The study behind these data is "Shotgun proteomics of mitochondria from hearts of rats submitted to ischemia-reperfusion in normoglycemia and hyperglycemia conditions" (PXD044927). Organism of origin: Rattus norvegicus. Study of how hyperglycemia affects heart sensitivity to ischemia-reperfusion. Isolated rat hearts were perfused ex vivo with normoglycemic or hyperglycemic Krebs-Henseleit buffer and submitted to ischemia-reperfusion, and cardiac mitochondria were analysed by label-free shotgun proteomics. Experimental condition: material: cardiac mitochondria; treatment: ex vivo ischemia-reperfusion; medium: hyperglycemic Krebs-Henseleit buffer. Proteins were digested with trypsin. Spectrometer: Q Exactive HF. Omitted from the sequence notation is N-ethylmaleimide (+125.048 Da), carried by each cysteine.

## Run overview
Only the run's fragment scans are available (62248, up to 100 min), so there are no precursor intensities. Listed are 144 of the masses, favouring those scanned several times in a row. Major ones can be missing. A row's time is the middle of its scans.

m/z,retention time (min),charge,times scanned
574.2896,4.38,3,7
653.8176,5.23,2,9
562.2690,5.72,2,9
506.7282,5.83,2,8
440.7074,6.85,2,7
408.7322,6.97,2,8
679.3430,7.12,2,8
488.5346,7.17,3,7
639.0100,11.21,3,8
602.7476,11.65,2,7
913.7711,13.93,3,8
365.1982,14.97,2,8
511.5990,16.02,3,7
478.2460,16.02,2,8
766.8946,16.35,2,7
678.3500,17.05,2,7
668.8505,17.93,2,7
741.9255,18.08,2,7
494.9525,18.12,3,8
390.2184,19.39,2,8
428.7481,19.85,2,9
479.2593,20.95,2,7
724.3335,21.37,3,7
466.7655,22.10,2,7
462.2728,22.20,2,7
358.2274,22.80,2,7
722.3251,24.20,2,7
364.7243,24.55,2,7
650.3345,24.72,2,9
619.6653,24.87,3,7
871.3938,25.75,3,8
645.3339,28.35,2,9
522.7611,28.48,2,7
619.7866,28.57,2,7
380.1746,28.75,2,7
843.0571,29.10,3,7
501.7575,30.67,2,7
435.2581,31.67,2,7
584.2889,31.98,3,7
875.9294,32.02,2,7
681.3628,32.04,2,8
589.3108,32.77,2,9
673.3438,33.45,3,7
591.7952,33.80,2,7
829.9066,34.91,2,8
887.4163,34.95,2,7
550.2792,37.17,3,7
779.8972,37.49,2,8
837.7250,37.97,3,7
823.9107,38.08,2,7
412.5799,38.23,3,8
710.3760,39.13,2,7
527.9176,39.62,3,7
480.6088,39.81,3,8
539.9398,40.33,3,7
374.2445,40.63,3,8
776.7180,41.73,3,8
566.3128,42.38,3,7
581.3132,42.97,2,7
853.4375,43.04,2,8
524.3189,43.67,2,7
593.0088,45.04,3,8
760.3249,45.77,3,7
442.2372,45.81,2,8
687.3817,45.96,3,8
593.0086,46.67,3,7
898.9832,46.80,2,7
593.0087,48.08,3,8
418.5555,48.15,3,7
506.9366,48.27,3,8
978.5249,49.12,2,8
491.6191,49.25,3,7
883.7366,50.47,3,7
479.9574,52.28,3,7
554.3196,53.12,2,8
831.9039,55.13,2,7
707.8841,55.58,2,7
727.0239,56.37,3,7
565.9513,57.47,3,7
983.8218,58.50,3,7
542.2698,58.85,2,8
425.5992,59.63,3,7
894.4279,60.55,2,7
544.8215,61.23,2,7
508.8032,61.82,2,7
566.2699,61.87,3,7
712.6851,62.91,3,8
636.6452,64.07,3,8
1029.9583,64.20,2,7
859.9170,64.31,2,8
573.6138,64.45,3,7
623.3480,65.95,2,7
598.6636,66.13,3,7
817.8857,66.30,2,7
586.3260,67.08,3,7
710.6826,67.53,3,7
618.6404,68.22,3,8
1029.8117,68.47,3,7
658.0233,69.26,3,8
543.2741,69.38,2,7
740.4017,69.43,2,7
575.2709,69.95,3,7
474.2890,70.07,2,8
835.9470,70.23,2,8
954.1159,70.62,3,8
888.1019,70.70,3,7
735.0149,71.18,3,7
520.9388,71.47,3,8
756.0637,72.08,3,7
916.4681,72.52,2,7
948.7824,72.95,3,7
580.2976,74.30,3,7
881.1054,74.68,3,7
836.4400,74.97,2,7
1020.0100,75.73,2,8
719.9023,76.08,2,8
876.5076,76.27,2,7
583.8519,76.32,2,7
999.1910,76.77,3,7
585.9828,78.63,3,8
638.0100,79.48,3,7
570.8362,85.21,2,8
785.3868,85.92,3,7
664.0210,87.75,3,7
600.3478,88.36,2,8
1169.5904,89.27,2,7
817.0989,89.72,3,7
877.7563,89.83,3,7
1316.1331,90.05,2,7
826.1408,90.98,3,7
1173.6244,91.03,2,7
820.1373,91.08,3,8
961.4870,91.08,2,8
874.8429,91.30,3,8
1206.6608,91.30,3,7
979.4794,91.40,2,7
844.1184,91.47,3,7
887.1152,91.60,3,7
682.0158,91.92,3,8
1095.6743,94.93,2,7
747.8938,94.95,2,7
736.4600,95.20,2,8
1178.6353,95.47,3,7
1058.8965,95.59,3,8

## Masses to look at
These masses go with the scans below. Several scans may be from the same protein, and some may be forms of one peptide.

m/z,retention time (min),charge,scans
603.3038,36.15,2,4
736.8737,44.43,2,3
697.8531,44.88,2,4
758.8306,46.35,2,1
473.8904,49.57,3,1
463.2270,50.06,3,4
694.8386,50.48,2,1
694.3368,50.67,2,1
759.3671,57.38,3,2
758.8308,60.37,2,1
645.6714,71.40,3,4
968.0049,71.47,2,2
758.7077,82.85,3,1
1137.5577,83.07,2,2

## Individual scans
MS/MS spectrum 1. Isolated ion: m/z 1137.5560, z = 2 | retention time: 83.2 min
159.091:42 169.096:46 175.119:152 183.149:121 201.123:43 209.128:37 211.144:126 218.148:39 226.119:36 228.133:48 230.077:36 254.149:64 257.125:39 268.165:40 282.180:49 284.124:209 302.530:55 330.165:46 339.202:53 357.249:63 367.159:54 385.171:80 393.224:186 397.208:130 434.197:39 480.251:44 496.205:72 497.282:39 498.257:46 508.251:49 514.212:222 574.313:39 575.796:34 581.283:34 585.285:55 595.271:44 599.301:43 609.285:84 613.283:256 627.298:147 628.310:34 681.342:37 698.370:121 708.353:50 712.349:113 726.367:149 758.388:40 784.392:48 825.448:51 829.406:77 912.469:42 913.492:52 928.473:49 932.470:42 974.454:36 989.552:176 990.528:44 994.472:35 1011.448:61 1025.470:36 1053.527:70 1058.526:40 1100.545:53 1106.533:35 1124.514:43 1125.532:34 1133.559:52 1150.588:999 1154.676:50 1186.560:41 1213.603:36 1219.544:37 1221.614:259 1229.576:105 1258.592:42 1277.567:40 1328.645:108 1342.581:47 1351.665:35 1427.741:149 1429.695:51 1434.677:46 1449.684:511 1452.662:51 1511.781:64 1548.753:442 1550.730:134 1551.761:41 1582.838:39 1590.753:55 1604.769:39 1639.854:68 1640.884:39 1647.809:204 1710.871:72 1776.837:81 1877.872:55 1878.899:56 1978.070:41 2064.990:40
Candidate: LPADTEVVCAPPTAYIDFAR
Match confidence: secure, 99%
Source protein: Triosephosphate isomerase (Tpi1, P48500)
What each peak is:
169.10 int PA
175.12 y1
183.15 a2
211.14 b2
282.18 b3
284.12 int PAD
330.17 int TEV
385.17 int PADT
393.22 y3
397.21 b4
480.25 b5-H2O
498.26 b5
508.25 y4
514.21 int PADTE
575.80 y10^2
599.30 a6
609.29 b6-H2O
613.28 int PADTEV
627.30 b6
698.37 a7
708.35 b7-H2O
726.37 b7
784.39 y6
825.45 b8
1053.53 y9
1106.53 b10-H2O
1124.51 b10
1133.56 y10-NH3
1150.59 y10
1221.61 y11
1449.68 y12
1548.75 y13
1647.81 y14
1776.84 y15

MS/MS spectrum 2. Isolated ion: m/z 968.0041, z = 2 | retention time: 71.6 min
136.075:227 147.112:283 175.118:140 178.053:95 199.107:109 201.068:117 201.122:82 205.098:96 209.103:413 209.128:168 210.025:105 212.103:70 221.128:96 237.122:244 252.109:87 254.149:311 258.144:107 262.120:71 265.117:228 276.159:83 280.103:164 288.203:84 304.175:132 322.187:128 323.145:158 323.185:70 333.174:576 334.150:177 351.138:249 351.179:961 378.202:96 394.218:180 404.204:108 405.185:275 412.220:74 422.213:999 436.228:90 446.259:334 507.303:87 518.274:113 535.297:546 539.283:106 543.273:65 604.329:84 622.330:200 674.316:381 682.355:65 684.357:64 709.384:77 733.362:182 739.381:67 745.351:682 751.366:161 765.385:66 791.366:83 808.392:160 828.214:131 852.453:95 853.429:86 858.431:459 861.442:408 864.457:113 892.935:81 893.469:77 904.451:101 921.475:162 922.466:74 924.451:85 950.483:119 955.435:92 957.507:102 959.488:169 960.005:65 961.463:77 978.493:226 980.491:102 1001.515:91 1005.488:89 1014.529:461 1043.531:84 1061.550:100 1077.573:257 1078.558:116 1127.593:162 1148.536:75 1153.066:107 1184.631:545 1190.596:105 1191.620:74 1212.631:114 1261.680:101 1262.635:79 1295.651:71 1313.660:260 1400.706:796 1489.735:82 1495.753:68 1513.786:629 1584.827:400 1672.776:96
Candidate: VNHALSEGLGVIACIGEK
Match confidence: secure, 98%
Source protein: Triosephosphate isomerase (Tpi1, P48500)
What each peak is:
147.11 y1
201.12 int LS
209.10 int HA
252.11 int NH
258.14 y2-H2O
276.16 y2
322.19 int HAL
323.15 int NHA
323.19 a3
333.17 y3
334.15 b3-NH3
351.18 b3
394.22 a4
404.20 b4-H2O
405.19 b4-NH3
422.21 b4
436.23 int NHAL
446.26 y4
507.30 a5
518.27 b5-NH3
535.30 b5
539.28 b11^2
604.33 b6-H2O
622.33 b6
674.32 y5
733.36 b7-H2O
745.35 y6
751.37 b7
791.37 b8-NH3
808.39 b8
852.45 y16-H2O^2
858.43 y7
861.44 y16^2
904.45 b9-NH3
921.48 b9
957.51 y8
959.49 precursor-NH3^2
961.46 b10-NH3
978.49 b10
1014.53 y9
1077.57 b11
1127.59 y10
1184.63 y11
1261.68 b13
1295.65 y12-H2O
1313.66 y12
1400.71 y13
1489.74 b14
1495.75 y14-H2O
1513.79 y14
1584.83 y15

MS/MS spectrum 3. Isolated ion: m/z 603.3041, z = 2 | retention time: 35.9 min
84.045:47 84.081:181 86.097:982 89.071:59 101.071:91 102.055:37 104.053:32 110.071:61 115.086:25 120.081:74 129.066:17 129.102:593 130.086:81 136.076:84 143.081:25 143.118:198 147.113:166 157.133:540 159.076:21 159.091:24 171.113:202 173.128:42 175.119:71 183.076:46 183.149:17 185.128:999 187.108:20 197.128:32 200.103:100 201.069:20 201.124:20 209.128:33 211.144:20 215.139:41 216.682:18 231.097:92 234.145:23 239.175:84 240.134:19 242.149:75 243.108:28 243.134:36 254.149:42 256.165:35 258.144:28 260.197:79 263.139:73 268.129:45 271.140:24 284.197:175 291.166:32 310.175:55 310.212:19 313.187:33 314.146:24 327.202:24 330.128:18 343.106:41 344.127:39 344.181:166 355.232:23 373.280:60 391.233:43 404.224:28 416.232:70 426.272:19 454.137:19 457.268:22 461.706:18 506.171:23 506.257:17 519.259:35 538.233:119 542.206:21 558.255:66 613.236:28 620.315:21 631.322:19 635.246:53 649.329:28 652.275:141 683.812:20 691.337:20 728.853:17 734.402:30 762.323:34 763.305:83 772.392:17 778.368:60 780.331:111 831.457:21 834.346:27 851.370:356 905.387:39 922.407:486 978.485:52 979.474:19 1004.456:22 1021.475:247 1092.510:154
Candidate: IAVAAQNCYK
Match confidence: secure, 99%
Source protein: Triosephosphate isomerase (Tpi1, P48500)
What each peak is:
84.05 Imm-Q-NH3
84.08 Imm-K-NH3
86.10 Imm-L/I
101.07 Imm-Q
115.09 int AA-CO
129.10 y1-H2O
130.09 y1-NH3
136.08 Imm-Y
143.08 int AA
143.12 int AV-CO
147.11 y1
157.13 a2
171.11 int AV
185.13 b2
200.10 int AQ
242.15 int AVA
243.11 int QN
271.14 int AAQ
284.20 b3
310.18 y2
313.19 int AVAA
314.15 int AQN
343.11 int NC
355.23 b4
426.27 b5
461.71 y7^2
506.17 int NCY
538.23 y3
542.21 int AQNC
635.25 y4-NH3
652.28 y4
763.31 y5-NH3
780.33 y5
834.35 y6-NH3
851.37 y6
905.39 y7-NH3
922.41 y7
1004.46 y8-NH3
1021.48 y8
1092.51 y9

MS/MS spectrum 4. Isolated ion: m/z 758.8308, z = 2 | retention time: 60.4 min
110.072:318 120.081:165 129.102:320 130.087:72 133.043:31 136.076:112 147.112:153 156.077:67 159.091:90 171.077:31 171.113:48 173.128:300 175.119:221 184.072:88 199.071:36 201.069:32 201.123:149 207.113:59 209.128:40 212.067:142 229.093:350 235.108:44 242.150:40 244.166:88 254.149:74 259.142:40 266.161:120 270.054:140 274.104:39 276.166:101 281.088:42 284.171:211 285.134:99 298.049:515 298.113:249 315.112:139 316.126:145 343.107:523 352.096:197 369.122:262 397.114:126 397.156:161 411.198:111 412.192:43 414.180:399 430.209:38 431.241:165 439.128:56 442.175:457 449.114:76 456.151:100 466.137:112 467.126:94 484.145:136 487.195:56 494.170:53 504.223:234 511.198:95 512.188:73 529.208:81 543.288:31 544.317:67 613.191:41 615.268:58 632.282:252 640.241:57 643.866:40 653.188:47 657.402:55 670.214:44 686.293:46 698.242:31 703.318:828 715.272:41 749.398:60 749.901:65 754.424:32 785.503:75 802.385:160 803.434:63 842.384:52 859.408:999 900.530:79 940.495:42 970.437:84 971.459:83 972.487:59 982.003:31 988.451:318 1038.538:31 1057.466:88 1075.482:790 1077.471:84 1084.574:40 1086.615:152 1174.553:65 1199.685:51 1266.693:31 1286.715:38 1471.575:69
Candidate: CNVSEGVAQCTR
Match confidence: secure, 99%
Source protein: Triosephosphate isomerase (Tpi1, P48500)
What each peak is:
171.11 int VA
175.12 y1
201.07 a1
259.14 y2-NH3
274.10 int SEG
276.17 y2
315.11 a2
343.11 b2
414.18 a3
430.21 y7^2
442.18 b3
487.20 y3-NH3
504.22 y3
511.20 b4-H2O
529.21 b4
632.28 y4
640.24 b5-H2O
686.29 y5-NH3
698.24 b6-NH3
703.32 y5
715.27 b6
802.39 y6
842.38 y7-NH3
859.41 y7
970.44 y8-H2O
988.45 y8
1057.47 y9-H2O
1075.48 y9
1174.55 y10
Another precursor seems to contribute: NNSLWDKLIFHK [z=2] - y1 147.11, b2 229.09, y2 284.17, b3 316.13, y3 431.24, y6 785.50, y7 900.53, b9 1084.57, y8 1086.62, y9 1199.69

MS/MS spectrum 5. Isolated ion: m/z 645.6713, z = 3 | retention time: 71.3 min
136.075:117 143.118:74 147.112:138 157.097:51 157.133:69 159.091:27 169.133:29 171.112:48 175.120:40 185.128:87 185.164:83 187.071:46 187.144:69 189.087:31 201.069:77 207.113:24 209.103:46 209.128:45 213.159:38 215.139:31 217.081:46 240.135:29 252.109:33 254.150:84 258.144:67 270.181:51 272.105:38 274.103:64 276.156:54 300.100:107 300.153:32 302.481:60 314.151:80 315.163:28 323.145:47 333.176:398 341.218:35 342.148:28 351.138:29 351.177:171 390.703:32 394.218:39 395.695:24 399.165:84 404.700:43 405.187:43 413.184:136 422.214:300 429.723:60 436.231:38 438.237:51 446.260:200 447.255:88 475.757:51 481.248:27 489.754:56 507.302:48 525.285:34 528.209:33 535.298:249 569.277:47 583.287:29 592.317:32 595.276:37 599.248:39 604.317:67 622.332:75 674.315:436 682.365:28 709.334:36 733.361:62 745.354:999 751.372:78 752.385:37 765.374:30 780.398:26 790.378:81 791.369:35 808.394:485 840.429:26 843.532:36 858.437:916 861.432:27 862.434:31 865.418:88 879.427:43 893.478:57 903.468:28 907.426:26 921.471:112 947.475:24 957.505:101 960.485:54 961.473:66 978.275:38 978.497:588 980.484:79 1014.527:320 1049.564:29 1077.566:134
The same neutral mass as scan 2, in a different charge state and at about the same time. Shared peaks include scan 2's y2, y3, y4, y5, y6, y7, y8 and y9.
Candidate: VNHALSEGLGVIACIGEK
Match confidence: secure, 99%
Source protein: Triosephosphate isomerase (Tpi1, P48500)
What each peak is:
143.12 int GL-CO
147.11 y1
157.10 int GV
157.13 int AL-CO
171.11 int GL
185.13 int AL
185.16 int VI-CO
187.07 int EG
189.09 int SE-CO
209.10 int HA
213.16 int VI
217.08 int SE
252.11 int NH
258.14 y2-H2O
270.18 int LGV
272.11 int AC-CO
274.10 int SEG
276.16 y2
300.10 int AC
300.15 int EGL
314.15 int CI-CO
315.16 y3-H2O
323.15 int NHA
333.18 y3
341.22 int GVIA
342.15 int CI
351.18 b3
394.22 a4
395.70 b8-H2O^2
404.70 b8^2
405.19 b4-NH3
413.18 int IAC
422.21 b4
429.72 y7^2
436.23 int NHAL
446.26 y4
489.75 b10^2
507.30 a5
528.21 int CIGE
535.30 b5
604.32 b6-H2O
622.33 b6
674.32 y5
733.36 b7-H2O
745.35 y6
751.37 b7
780.40 a8
790.38 b8-H2O
791.37 b8-NH3
808.39 b8
840.43 y7-H2O
858.44 y7
893.48 a9
903.47 b9-H2O
921.47 b9
957.51 y8
960.49 b10-H2O
961.47 b10-NH3
978.50 b10
1014.53 y9
1077.57 b11

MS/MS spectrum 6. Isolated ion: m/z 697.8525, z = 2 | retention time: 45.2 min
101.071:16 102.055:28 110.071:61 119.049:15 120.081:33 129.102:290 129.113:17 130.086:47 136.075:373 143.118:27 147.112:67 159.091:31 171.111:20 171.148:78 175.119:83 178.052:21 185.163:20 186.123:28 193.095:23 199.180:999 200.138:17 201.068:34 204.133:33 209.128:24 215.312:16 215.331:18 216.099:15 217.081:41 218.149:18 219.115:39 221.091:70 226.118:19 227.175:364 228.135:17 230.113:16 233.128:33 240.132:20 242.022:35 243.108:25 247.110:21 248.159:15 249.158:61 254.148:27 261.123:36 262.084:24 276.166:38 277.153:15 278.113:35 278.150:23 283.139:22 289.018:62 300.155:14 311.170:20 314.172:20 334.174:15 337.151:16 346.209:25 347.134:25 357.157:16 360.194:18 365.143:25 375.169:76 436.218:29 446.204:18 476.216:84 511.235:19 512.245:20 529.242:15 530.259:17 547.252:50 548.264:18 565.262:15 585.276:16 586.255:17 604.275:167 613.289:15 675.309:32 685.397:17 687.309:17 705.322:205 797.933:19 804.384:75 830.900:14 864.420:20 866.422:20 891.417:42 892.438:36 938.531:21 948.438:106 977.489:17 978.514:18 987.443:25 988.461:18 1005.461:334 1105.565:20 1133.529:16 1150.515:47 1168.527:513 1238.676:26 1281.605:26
Candidate: IIYGGSVTGATCK
Match confidence: secure, 99%
Source protein: Triosephosphate isomerase (Tpi1, P48500)
What each peak is:
129.10 y1-H2O
130.09 y1-NH3
136.08 Imm-Y
147.11 y1
193.10 int YG-CO
199.18 a2
221.09 int YG
227.18 b2
230.11 int TGA
249.16 int IY-CO
277.15 int IY
278.11 int YGG
334.17 int IYG
357.16 y2-H2O
365.14 int YGGS
375.17 y2
476.22 y3
529.24 y4-H2O
547.25 y4
604.28 y5
687.31 y6-H2O
705.32 y6
804.38 y7
891.42 y8
948.44 y9
987.44 y10-H2O
1005.46 y10
1150.52 y11-H2O
1168.53 y11
1281.61 y12

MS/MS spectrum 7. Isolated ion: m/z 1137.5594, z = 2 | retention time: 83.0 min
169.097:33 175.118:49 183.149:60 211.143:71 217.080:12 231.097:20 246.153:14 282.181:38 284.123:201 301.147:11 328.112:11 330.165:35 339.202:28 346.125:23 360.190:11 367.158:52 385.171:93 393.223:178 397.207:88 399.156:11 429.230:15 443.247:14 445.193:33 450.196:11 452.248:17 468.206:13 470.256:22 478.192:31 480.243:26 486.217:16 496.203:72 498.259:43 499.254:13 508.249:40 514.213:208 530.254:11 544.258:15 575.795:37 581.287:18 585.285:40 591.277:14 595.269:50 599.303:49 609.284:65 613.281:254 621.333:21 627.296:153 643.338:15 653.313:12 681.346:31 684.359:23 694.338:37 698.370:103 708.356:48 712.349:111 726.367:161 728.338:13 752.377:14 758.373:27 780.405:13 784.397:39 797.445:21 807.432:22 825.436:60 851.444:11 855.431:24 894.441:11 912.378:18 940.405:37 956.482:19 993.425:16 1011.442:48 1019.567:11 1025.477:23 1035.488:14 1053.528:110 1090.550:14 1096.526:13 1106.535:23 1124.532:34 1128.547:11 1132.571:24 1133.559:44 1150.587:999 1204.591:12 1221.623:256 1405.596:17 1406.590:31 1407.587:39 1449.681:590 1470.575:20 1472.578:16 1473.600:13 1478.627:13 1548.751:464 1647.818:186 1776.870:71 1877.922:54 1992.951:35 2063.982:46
Same precursor as scan 1 and at about the same time. Recurring here: scan 1's y9, y10, y10^2, y11, y12, y13, y14 and y15.
Candidate: LPADTEVVCAPPTAYIDFAR
Match confidence: secure, 99%
Source protein: Triosephosphate isomerase (Tpi1, P48500)
What each peak is:
169.10 int PA
175.12 y1
183.15 a2
211.14 b2
217.08 int DT
231.10 int TE
246.15 y2
282.18 b3
284.12 int PAD
328.11 int DTE-H2O
330.17 int TEV
346.13 int DTE
385.17 int PADT
393.22 y3
397.21 b4
445.19 int DTEV
470.26 a5
480.24 b5-H2O
498.26 b5
508.25 y4
514.21 int PADTE
575.80 y10^2
599.30 a6
609.28 b6-H2O
613.28 int PADTEV
621.33 y5
627.30 b6
698.37 a7
708.36 b7-H2O
726.37 b7
784.40 y6
807.43 b8-H2O
825.44 b8
855.43 y7
956.48 y8
1035.49 b9-H2O
1053.53 y9
1096.53 a10
1124.53 b10
1128.55 precursor-H2O^2
1132.57 y10-H2O
1133.56 y10-NH3
1150.59 y10
1204.59 y11-NH3
1221.62 y11
1449.68 y12
1548.75 y13
1647.82 y14
1776.87 y15
1877.92 y16
1992.95 y17
2063.98 y18

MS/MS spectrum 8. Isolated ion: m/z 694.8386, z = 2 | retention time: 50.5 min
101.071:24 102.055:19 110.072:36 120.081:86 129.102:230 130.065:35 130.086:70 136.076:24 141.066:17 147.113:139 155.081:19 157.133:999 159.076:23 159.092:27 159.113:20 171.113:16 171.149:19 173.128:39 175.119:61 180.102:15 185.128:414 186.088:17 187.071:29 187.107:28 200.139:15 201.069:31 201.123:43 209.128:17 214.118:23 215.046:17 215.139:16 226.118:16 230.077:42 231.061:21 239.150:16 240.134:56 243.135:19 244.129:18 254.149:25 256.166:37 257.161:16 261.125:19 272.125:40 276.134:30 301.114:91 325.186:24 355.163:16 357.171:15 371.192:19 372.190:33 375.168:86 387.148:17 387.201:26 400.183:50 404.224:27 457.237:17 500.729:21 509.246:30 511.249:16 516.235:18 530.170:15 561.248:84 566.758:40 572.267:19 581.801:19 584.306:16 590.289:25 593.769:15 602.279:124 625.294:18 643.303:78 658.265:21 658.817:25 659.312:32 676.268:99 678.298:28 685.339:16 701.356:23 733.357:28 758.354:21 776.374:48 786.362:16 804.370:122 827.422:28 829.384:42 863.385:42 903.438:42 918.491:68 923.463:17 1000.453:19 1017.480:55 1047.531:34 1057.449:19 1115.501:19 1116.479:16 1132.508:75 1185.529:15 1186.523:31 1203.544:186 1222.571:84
Candidate: AIADNVKDWCK as its M+1 isotope
Match confidence: secure, 99%
Source protein: Triosephosphate isomerase (Tpi1, P48500)
What each peak is:
129.10 y1-H2O
130.09 y1-NH3
147.11 y1
157.13 a2
159.08 int AD-CO
159.09 Imm-W
185.13 b2
187.07 int AD
214.12 int NV
230.08 int DN
244.13 int KD
256.17 b3
301.11 int ADN
371.19 b4
375.17 y2
400.18 int ADNV
457.24 int DNVK
500.73 y7-NH3^2
509.25 y7^2
530.17 int DWC
561.25 y3
566.76 y8^2
584.31 b6
602.28 y9^2
658.27 y4-H2O
658.82 y10^2
676.27 y4
786.36 y5-H2O
804.37 y5
827.42 b8
903.44 y6
1000.45 y7-NH3
1017.48 y7
1132.51 y8
1185.53 y9-H2O
1186.52 y9-NH3
1203.54 y9

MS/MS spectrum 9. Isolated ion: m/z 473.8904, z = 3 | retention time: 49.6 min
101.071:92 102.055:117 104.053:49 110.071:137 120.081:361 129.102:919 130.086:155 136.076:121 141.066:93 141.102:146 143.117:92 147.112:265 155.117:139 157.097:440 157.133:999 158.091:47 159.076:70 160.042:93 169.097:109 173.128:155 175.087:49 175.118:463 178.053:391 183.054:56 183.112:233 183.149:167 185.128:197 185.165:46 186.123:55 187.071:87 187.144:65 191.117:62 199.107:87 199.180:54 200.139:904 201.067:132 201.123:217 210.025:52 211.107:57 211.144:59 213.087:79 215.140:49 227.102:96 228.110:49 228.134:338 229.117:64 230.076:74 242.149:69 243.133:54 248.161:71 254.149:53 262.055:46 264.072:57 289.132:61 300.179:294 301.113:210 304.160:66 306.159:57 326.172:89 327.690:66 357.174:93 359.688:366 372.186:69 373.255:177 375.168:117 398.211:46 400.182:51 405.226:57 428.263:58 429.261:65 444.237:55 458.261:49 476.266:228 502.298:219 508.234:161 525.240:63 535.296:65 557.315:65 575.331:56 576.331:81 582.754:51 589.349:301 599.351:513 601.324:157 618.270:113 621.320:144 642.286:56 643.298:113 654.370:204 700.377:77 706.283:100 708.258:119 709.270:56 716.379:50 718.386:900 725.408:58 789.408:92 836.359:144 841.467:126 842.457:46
Candidate: AIADNVKDW(diox)CK
Match confidence: uncertain, 40%
Source protein: Triosephosphate isomerase (Tpi1, P48500), if the peptide is right
What each peak is:
129.10 y1-H2O
130.09 y1-NH3
147.11 y1
157.13 a2
185.13 b2
375.17 y2
525.24 y7^2
582.75 y8^2
618.27 y9^2
708.26 y4
836.36 y5

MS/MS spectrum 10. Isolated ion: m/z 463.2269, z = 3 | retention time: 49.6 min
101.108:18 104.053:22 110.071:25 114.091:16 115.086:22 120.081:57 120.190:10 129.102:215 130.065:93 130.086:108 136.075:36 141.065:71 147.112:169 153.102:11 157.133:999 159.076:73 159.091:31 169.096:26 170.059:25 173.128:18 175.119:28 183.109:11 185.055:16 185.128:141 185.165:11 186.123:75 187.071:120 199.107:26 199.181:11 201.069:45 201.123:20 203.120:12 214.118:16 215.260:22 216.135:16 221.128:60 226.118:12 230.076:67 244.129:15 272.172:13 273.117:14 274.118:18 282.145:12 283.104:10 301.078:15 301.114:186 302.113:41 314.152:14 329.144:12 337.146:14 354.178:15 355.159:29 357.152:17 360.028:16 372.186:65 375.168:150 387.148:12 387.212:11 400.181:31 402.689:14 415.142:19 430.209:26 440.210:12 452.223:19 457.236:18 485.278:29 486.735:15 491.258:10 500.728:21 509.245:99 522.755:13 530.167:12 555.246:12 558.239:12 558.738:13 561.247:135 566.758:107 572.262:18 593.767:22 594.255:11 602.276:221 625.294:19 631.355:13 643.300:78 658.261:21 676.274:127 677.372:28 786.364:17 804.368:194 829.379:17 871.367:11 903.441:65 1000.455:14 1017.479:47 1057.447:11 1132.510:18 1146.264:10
Candidate: AIADNVKDWCK
Match confidence: secure, 99%
Source protein: Triosephosphate isomerase (Tpi1, P48500)
What each peak is:
101.11 Imm-K
129.10 y1-H2O
130.09 y1-NH3
147.11 y1
157.13 a2
159.08 int AD-CO
159.09 Imm-W
185.13 b2
186.12 int NV-CO
187.07 int AD
214.12 int NV
216.14 int KD-CO
230.08 int DN
244.13 int KD
274.12 int DW-CO
301.11 int ADN
302.11 int DW
329.14 int DNV
375.17 y2
387.15 int WC-CO
400.18 int ADNV
402.69 y5^2
415.14 int WC
430.21 int KDW
452.22 y6^2
457.24 int DNVK
500.73 y7-NH3^2
509.25 y7^2
530.17 int DWC
558.24 y8-NH3^2
558.74 y8-NH3^2+i
561.25 y3
566.76 y8^2
593.77 y9-NH3^2
602.28 y9^2
658.26 y4-H2O
676.27 y4
786.36 y5-H2O
804.37 y5
903.44 y6
1000.46 y7-NH3
1017.48 y7
1132.51 y8

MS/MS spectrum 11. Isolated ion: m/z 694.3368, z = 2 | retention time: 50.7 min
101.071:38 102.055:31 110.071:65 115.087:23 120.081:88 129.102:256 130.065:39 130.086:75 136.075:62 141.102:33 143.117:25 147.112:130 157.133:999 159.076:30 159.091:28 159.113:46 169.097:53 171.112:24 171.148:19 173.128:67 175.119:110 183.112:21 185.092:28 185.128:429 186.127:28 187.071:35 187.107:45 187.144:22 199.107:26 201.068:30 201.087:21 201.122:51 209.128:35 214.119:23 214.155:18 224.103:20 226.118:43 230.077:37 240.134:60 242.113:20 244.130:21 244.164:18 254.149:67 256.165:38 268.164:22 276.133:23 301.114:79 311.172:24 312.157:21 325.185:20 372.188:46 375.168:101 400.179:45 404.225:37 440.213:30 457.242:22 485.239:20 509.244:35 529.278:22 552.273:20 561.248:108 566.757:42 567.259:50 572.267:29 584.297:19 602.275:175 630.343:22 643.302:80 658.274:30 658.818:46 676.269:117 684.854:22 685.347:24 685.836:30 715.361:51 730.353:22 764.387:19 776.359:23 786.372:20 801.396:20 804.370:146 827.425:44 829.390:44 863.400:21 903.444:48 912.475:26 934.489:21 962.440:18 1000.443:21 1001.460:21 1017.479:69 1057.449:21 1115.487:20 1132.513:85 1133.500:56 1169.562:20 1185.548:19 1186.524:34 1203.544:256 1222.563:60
Same neutral mass as scan 10, at another charge. Shared peaks include that scan's y4, y5, y6, y7, y7^2, y8, y8^2 and y9^2.
Candidate: AIADNVKDWCK
Match confidence: secure, 99%
Source protein: Triosephosphate isomerase (Tpi1, P48500)
What each peak is:
129.10 y1-H2O
130.09 y1-NH3
147.11 y1
157.13 a2
159.08 int AD-CO
159.09 Imm-W
185.13 b2
187.07 int AD
214.12 int NV
230.08 int DN
244.13 int KD
256.17 b3
301.11 int ADN
375.17 y2
400.18 int ADNV
457.24 a5
485.24 b5
509.24 y7^2
529.28 int VKDW
561.25 y3
566.76 y8^2
567.26 y8^2+i
584.30 b6
602.28 y9^2
658.82 y10^2
676.27 y4
804.37 y5
827.43 b8
903.44 y6
1017.48 y7
1115.49 y8-NH3
1132.51 y8
1186.52 y9-NH3
1203.54 y9

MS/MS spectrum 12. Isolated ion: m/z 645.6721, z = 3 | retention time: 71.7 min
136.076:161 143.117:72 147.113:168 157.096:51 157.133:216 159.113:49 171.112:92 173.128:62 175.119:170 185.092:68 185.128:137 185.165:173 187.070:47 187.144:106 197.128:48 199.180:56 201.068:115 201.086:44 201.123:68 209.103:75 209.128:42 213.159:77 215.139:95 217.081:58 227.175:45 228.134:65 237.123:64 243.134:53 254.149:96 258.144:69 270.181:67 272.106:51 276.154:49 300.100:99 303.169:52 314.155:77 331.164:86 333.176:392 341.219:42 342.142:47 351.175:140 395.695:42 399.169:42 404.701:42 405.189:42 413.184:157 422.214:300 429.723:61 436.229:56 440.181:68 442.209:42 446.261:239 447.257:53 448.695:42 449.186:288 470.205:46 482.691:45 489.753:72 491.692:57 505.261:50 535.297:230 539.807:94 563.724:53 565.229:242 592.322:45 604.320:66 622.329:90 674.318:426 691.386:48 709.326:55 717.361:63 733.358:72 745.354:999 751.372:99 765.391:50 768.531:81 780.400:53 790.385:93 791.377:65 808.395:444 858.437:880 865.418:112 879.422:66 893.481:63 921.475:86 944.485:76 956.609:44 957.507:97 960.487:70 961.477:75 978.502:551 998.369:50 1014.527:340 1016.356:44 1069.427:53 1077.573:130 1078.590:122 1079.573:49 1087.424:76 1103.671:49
Same neutral mass as scan 2, at another charge and at about the same time. The peaks in common include that scan's y2, y3, y4, y5, y6, y7, y8 and y9.
Candidate: VNHALSEGLGVIACIGEK
Match confidence: secure, 99%
Source protein: Triosephosphate isomerase (Tpi1, P48500)
What each peak is:
143.12 int GL-CO
147.11 y1
157.10 int GV
157.13 int AL-CO
171.11 int GL
173.13 int LS-CO
185.13 int AL
185.17 int VI-CO
187.07 int EG
201.12 int LS
209.10 int HA
213.16 int VI
217.08 int SE
228.13 int GLG
258.14 y2-H2O
270.18 int LGV
272.11 int AC-CO
276.15 y2
300.10 int AC
333.18 y3
341.22 int GVIA
351.18 b3
395.70 b8-H2O^2
399.17 int CIG
404.70 b8^2
405.19 b4-NH3
413.18 int IAC
422.21 b4
429.72 y7^2
436.23 int NHAL
446.26 y4
470.21 int ACIG
489.75 b10^2
535.30 b5
604.32 b6-H2O
622.33 b6
674.32 y5
733.36 b7-H2O
745.35 y6
751.37 b7
780.40 a8
790.39 b8-H2O
808.40 b8
858.44 y7
893.48 a9
921.48 b9
957.51 y8
960.49 b10-H2O
961.48 b10-NH3
978.50 b10
1014.53 y9
1077.57 b11

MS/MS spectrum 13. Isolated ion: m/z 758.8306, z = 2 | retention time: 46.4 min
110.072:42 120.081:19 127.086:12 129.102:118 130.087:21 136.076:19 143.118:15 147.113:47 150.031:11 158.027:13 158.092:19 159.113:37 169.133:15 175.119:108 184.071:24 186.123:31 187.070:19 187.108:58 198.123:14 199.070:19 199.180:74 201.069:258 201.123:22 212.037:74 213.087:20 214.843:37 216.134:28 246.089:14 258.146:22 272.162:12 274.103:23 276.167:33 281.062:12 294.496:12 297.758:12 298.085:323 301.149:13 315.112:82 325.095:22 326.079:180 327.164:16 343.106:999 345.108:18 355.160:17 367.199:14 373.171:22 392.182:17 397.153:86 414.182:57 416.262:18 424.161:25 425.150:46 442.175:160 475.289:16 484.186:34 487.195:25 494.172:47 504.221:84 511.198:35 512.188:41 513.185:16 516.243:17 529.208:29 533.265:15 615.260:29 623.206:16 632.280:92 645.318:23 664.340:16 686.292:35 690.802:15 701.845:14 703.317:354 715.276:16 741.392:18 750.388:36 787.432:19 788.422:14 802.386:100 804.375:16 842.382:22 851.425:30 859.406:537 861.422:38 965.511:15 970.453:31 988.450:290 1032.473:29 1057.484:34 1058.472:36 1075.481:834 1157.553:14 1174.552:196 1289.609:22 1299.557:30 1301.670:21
The same precursor as scan 4, but 14 min earlier. The peaks in common include scan 4's y3, y4, y5, y6, y7, y8, y9 and y10.
Candidate: CNVSEGVAQCTR
Match confidence: secure, 99%
Source protein: Triosephosphate isomerase (Tpi1, P48500)
What each peak is:
158.09 y1-NH3
159.11 int VS-CO
175.12 y1
187.07 int EG
187.11 int VS
201.07 a1
274.10 int SEG
276.17 y2
301.15 int NVS
315.11 a2
325.10 b2-H2O
326.08 b2-NH3
343.11 b2
373.17 int VSEG
414.18 a3
424.16 b3-H2O
425.15 b3-NH3
442.18 b3
487.20 y3-NH3
504.22 y3
511.20 b4-H2O
529.21 b4
615.26 y4-NH3
632.28 y4
686.29 y5-NH3
703.32 y5
715.28 b6
802.39 y6
842.38 y7-NH3
859.41 y7
988.45 y8
1075.48 y9
1174.55 y10

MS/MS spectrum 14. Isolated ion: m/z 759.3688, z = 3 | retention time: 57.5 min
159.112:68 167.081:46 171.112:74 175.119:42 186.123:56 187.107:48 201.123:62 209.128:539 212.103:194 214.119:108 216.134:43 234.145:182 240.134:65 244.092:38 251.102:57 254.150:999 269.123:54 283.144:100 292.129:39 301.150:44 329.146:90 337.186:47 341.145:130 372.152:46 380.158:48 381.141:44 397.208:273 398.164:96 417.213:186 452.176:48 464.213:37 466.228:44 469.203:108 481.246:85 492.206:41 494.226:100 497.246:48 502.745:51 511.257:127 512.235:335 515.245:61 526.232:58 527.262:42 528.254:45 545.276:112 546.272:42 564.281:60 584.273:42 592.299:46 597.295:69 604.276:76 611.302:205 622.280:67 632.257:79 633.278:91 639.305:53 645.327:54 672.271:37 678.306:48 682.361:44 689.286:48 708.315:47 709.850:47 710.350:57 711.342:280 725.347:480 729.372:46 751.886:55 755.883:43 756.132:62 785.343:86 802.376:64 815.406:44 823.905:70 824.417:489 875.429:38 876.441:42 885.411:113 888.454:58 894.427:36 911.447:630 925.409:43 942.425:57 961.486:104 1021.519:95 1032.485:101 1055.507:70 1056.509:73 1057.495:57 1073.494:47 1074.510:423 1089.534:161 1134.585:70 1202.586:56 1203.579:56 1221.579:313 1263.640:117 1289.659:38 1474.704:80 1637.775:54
Candidate: no reliable match

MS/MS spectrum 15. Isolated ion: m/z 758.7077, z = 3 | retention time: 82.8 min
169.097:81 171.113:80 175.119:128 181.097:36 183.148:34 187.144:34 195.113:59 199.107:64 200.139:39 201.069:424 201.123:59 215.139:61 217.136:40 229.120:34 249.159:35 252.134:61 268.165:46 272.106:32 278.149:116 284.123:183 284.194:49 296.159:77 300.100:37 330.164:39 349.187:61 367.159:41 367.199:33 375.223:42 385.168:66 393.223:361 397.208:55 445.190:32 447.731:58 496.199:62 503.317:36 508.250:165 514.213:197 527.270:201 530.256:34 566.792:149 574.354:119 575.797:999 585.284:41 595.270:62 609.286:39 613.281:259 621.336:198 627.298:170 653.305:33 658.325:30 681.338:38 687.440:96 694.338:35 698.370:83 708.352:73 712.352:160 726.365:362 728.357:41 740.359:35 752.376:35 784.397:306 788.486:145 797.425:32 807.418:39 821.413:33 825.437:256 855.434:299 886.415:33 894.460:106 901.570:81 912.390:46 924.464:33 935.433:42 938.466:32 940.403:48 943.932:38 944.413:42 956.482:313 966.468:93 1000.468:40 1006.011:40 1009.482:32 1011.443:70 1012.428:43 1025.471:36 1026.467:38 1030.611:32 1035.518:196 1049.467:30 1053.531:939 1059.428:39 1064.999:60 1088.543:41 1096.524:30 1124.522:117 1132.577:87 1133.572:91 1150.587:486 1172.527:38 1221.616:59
Same neutral mass as scan 7, at another charge and at about the same time. Recurring here: that scan's y5, y6, y7, y8, y9, y10, y10^2 and y11.
Candidate: LPADTEVVCAPPTAYIDFAR
Match confidence: secure, 99%
Source protein: Triosephosphate isomerase (Tpi1, P48500)
What each peak is:
169.10 int PA
171.11 int PT-CO
175.12 y1
181.10 int PT-H2O
183.15 a2
195.11 int PP
199.11 int PT
201.12 int EV-CO
229.12 int EV
272.11 int CA-CO
278.15 int PPT-H2O
284.12 int PAD
296.16 int PPT
300.10 int CA
330.16 int TEV
367.20 int APPT
385.17 int PADT
393.22 y3
397.21 b4
445.19 int DTEV
508.25 y4
514.21 int PADTE
527.27 y9^2
530.26 int PPTAY
566.79 y10-H2O^2
575.80 y10^2
609.29 b6-H2O
613.28 int PADTEV
621.34 y5
627.30 b6
698.37 a7
708.35 b7-H2O
726.37 b7
784.40 y6
807.42 b8-H2O
825.44 b8
855.43 y7
938.47 y8-H2O
956.48 y8
1035.52 y9-H2O
1053.53 y9
1124.52 b10
1132.58 y10-H2O
1133.57 y10-H2O+i
1150.59 y10
1221.62 y11

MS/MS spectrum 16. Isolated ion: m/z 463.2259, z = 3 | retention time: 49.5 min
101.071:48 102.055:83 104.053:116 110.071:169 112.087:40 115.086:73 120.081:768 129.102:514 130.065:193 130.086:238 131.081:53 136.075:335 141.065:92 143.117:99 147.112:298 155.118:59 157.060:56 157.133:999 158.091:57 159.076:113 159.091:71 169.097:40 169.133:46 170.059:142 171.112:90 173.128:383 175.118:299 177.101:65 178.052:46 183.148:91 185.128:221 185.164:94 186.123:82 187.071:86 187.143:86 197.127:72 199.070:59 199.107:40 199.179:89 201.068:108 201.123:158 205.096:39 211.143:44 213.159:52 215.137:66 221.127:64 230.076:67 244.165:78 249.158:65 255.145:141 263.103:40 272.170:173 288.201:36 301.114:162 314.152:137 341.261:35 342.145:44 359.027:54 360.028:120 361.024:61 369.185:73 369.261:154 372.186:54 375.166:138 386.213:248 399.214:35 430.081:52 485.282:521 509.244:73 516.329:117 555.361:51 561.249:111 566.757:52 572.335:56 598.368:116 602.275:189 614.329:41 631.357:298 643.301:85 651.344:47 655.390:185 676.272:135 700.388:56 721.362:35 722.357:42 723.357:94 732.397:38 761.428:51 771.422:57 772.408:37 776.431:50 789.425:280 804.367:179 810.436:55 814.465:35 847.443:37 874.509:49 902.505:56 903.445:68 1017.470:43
Same precursor as scan 10 and at about the same time. Recurring here: scan 10's y3, y4, y5, y6, y7, y7^2, y8^2 and y9^2.
Candidate: AIADNVKDWCK
Match confidence: secure, 99%
Source protein: Triosephosphate isomerase (Tpi1, P48500)
What each peak is:
129.10 y1-H2O
130.09 y1-NH3
147.11 y1
157.13 a2
159.09 Imm-W
185.13 b2
301.11 int ADN
375.17 y2
509.24 y7^2
561.25 y3
566.76 y8^2
602.28 y9^2
676.27 y4
804.37 y5
903.45 y6
1017.47 y7

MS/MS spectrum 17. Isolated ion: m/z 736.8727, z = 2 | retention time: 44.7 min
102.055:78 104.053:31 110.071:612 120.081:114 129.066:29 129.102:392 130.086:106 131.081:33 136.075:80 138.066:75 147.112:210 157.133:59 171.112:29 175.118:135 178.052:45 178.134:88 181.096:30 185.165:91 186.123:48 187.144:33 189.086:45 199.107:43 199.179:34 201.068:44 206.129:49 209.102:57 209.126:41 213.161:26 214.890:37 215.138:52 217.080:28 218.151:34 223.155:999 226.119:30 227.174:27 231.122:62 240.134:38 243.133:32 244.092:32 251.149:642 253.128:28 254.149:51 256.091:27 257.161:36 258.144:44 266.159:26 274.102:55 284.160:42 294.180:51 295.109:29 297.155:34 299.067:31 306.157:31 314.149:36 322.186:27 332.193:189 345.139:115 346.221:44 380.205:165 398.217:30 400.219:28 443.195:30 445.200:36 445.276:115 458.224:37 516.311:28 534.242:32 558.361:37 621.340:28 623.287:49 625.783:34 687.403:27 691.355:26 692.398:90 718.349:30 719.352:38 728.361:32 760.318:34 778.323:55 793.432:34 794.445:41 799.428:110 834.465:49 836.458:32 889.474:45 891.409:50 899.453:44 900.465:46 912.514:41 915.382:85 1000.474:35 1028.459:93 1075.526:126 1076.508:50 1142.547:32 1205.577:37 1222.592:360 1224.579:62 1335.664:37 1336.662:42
Candidate: HIFGESDELIGQK
Match confidence: secure, 99%
Source protein: Triosephosphate isomerase (Tpi1, P48500)
What each peak is:
102.06 Imm-E
110.07 Imm-H
120.08 Imm-F
129.10 y1-H2O
130.09 y1-NH3
147.11 y1
171.11 int IG
189.09 int ES-CO
199.18 int LI-CO
215.14 int EL-CO
217.08 int ES
223.16 a2
227.17 int LI
243.13 int EL
251.15 b2
256.09 int GES-H2O
257.16 y2-H2O
258.14 y2-NH3
274.10 int GES
332.19 y3
380.21 b3-H2O
398.22 b3
445.28 y4
558.36 y5
687.40 y6
728.36 precursor-NH3^2
915.38 b8
1000.47 a9
1028.46 b9
1075.53 y10
1222.59 y11
1335.66 y12
1336.66 y12+i

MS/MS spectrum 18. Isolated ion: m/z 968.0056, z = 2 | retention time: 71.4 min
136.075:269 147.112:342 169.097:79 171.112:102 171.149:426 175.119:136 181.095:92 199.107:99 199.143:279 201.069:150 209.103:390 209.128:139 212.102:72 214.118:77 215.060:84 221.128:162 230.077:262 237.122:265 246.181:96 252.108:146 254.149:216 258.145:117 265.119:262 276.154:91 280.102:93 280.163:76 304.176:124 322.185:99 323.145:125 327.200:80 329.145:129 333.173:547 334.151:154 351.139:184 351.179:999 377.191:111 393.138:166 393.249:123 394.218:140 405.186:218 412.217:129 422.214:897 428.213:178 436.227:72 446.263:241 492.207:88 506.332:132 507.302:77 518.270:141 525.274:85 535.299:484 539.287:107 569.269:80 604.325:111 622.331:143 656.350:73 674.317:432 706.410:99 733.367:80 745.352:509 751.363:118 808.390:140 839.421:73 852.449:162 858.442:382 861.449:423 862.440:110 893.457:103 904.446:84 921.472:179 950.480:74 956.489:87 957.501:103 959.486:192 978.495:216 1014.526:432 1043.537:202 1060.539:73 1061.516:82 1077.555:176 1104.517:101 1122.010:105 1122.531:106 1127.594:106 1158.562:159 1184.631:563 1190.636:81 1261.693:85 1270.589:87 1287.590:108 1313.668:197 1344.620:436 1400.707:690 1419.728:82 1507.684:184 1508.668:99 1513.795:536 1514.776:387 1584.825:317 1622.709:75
The same neutral mass as scan 12, at another charge and at about the same time. The peaks in common include scan 12's y2, y3, y4, y5, y6, y7, y8 and y9.
Candidate: VNHALSEGLGVIACIGEK
Match confidence: secure, 98%
Source protein: Triosephosphate isomerase (Tpi1, P48500)
What each peak is:
147.11 y1
171.11 int GL
209.10 int HA
214.12 b2
252.11 int NH
258.15 y2-H2O
276.15 y2
322.19 int HAL
323.15 int NHA
327.20 int GLGV
333.17 y3
334.15 b3-NH3
351.18 b3
394.22 a4
405.19 b4-NH3
422.21 b4
436.23 int NHAL
446.26 y4
507.30 a5
518.27 b5-NH3
535.30 b5
539.29 b11^2
604.33 b6-H2O
622.33 b6
674.32 y5
733.37 b7-H2O
745.35 y6
751.36 b7
808.39 b8
852.45 y16-H2O^2
858.44 y7
861.45 y16^2
904.45 b9-NH3
921.47 b9
957.50 y8
959.49 precursor-NH3^2
978.50 b10
1014.53 y9
1060.54 b11-NH3
1077.56 b11
1127.59 y10
1184.63 y11
1190.64 b12
1261.69 b13
1313.67 y12
1400.71 y13
1513.80 y14
1584.83 y15
Another precursor seems to contribute: VVNDYGEDSSYAELFVK [z=2] - b2 199.14, y2 246.18, y3 393.25, b4 428.21, y4 506.33, y6 706.41, y9 1043.54, y10 1158.56, y12 1344.62, y13 1507.68, y14 1622.71

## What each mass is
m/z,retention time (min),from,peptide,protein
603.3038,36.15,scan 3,IAVAAQNCYK,Tpi1
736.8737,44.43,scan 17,HIFGESDELIGQK,Tpi1
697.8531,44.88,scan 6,IIYGGSVTGATCK,Tpi1
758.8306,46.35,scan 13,CNVSEGVAQCTR,Tpi1
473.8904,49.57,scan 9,AIADNVKDW(diox)CK (only a guess),"Tpi1, if the peptide is right"
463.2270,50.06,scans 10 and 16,AIADNVKDWCK,Tpi1
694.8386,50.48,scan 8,AIADNVKDWCK as its M+1 isotope,Tpi1
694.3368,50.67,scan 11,AIADNVKDWCK,Tpi1
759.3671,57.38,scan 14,not assigned,-
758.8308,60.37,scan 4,CNVSEGVAQCTR,Tpi1
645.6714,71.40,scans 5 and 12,VNHALSEGLGVIACIGEK,Tpi1
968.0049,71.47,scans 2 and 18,VNHALSEGLGVIACIGEK,Tpi1
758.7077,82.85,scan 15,LPADTEVVCAPPTAYIDFAR,Tpi1
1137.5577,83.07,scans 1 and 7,LPADTEVVCAPPTAYIDFAR,Tpi1

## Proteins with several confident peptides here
- Scans 1, 2, 3, 4, 5, 6, 7, 8, 10, 11, 12, 13, 15, 16, 17 and 18: 7 peptides of Triosephosphate isomerase (Tpi1, P48500). These scans cover residues 34-53, 60-69, 101-131, 150-160 and 195-219 of its 249 residues. Scan 9 may belong here too.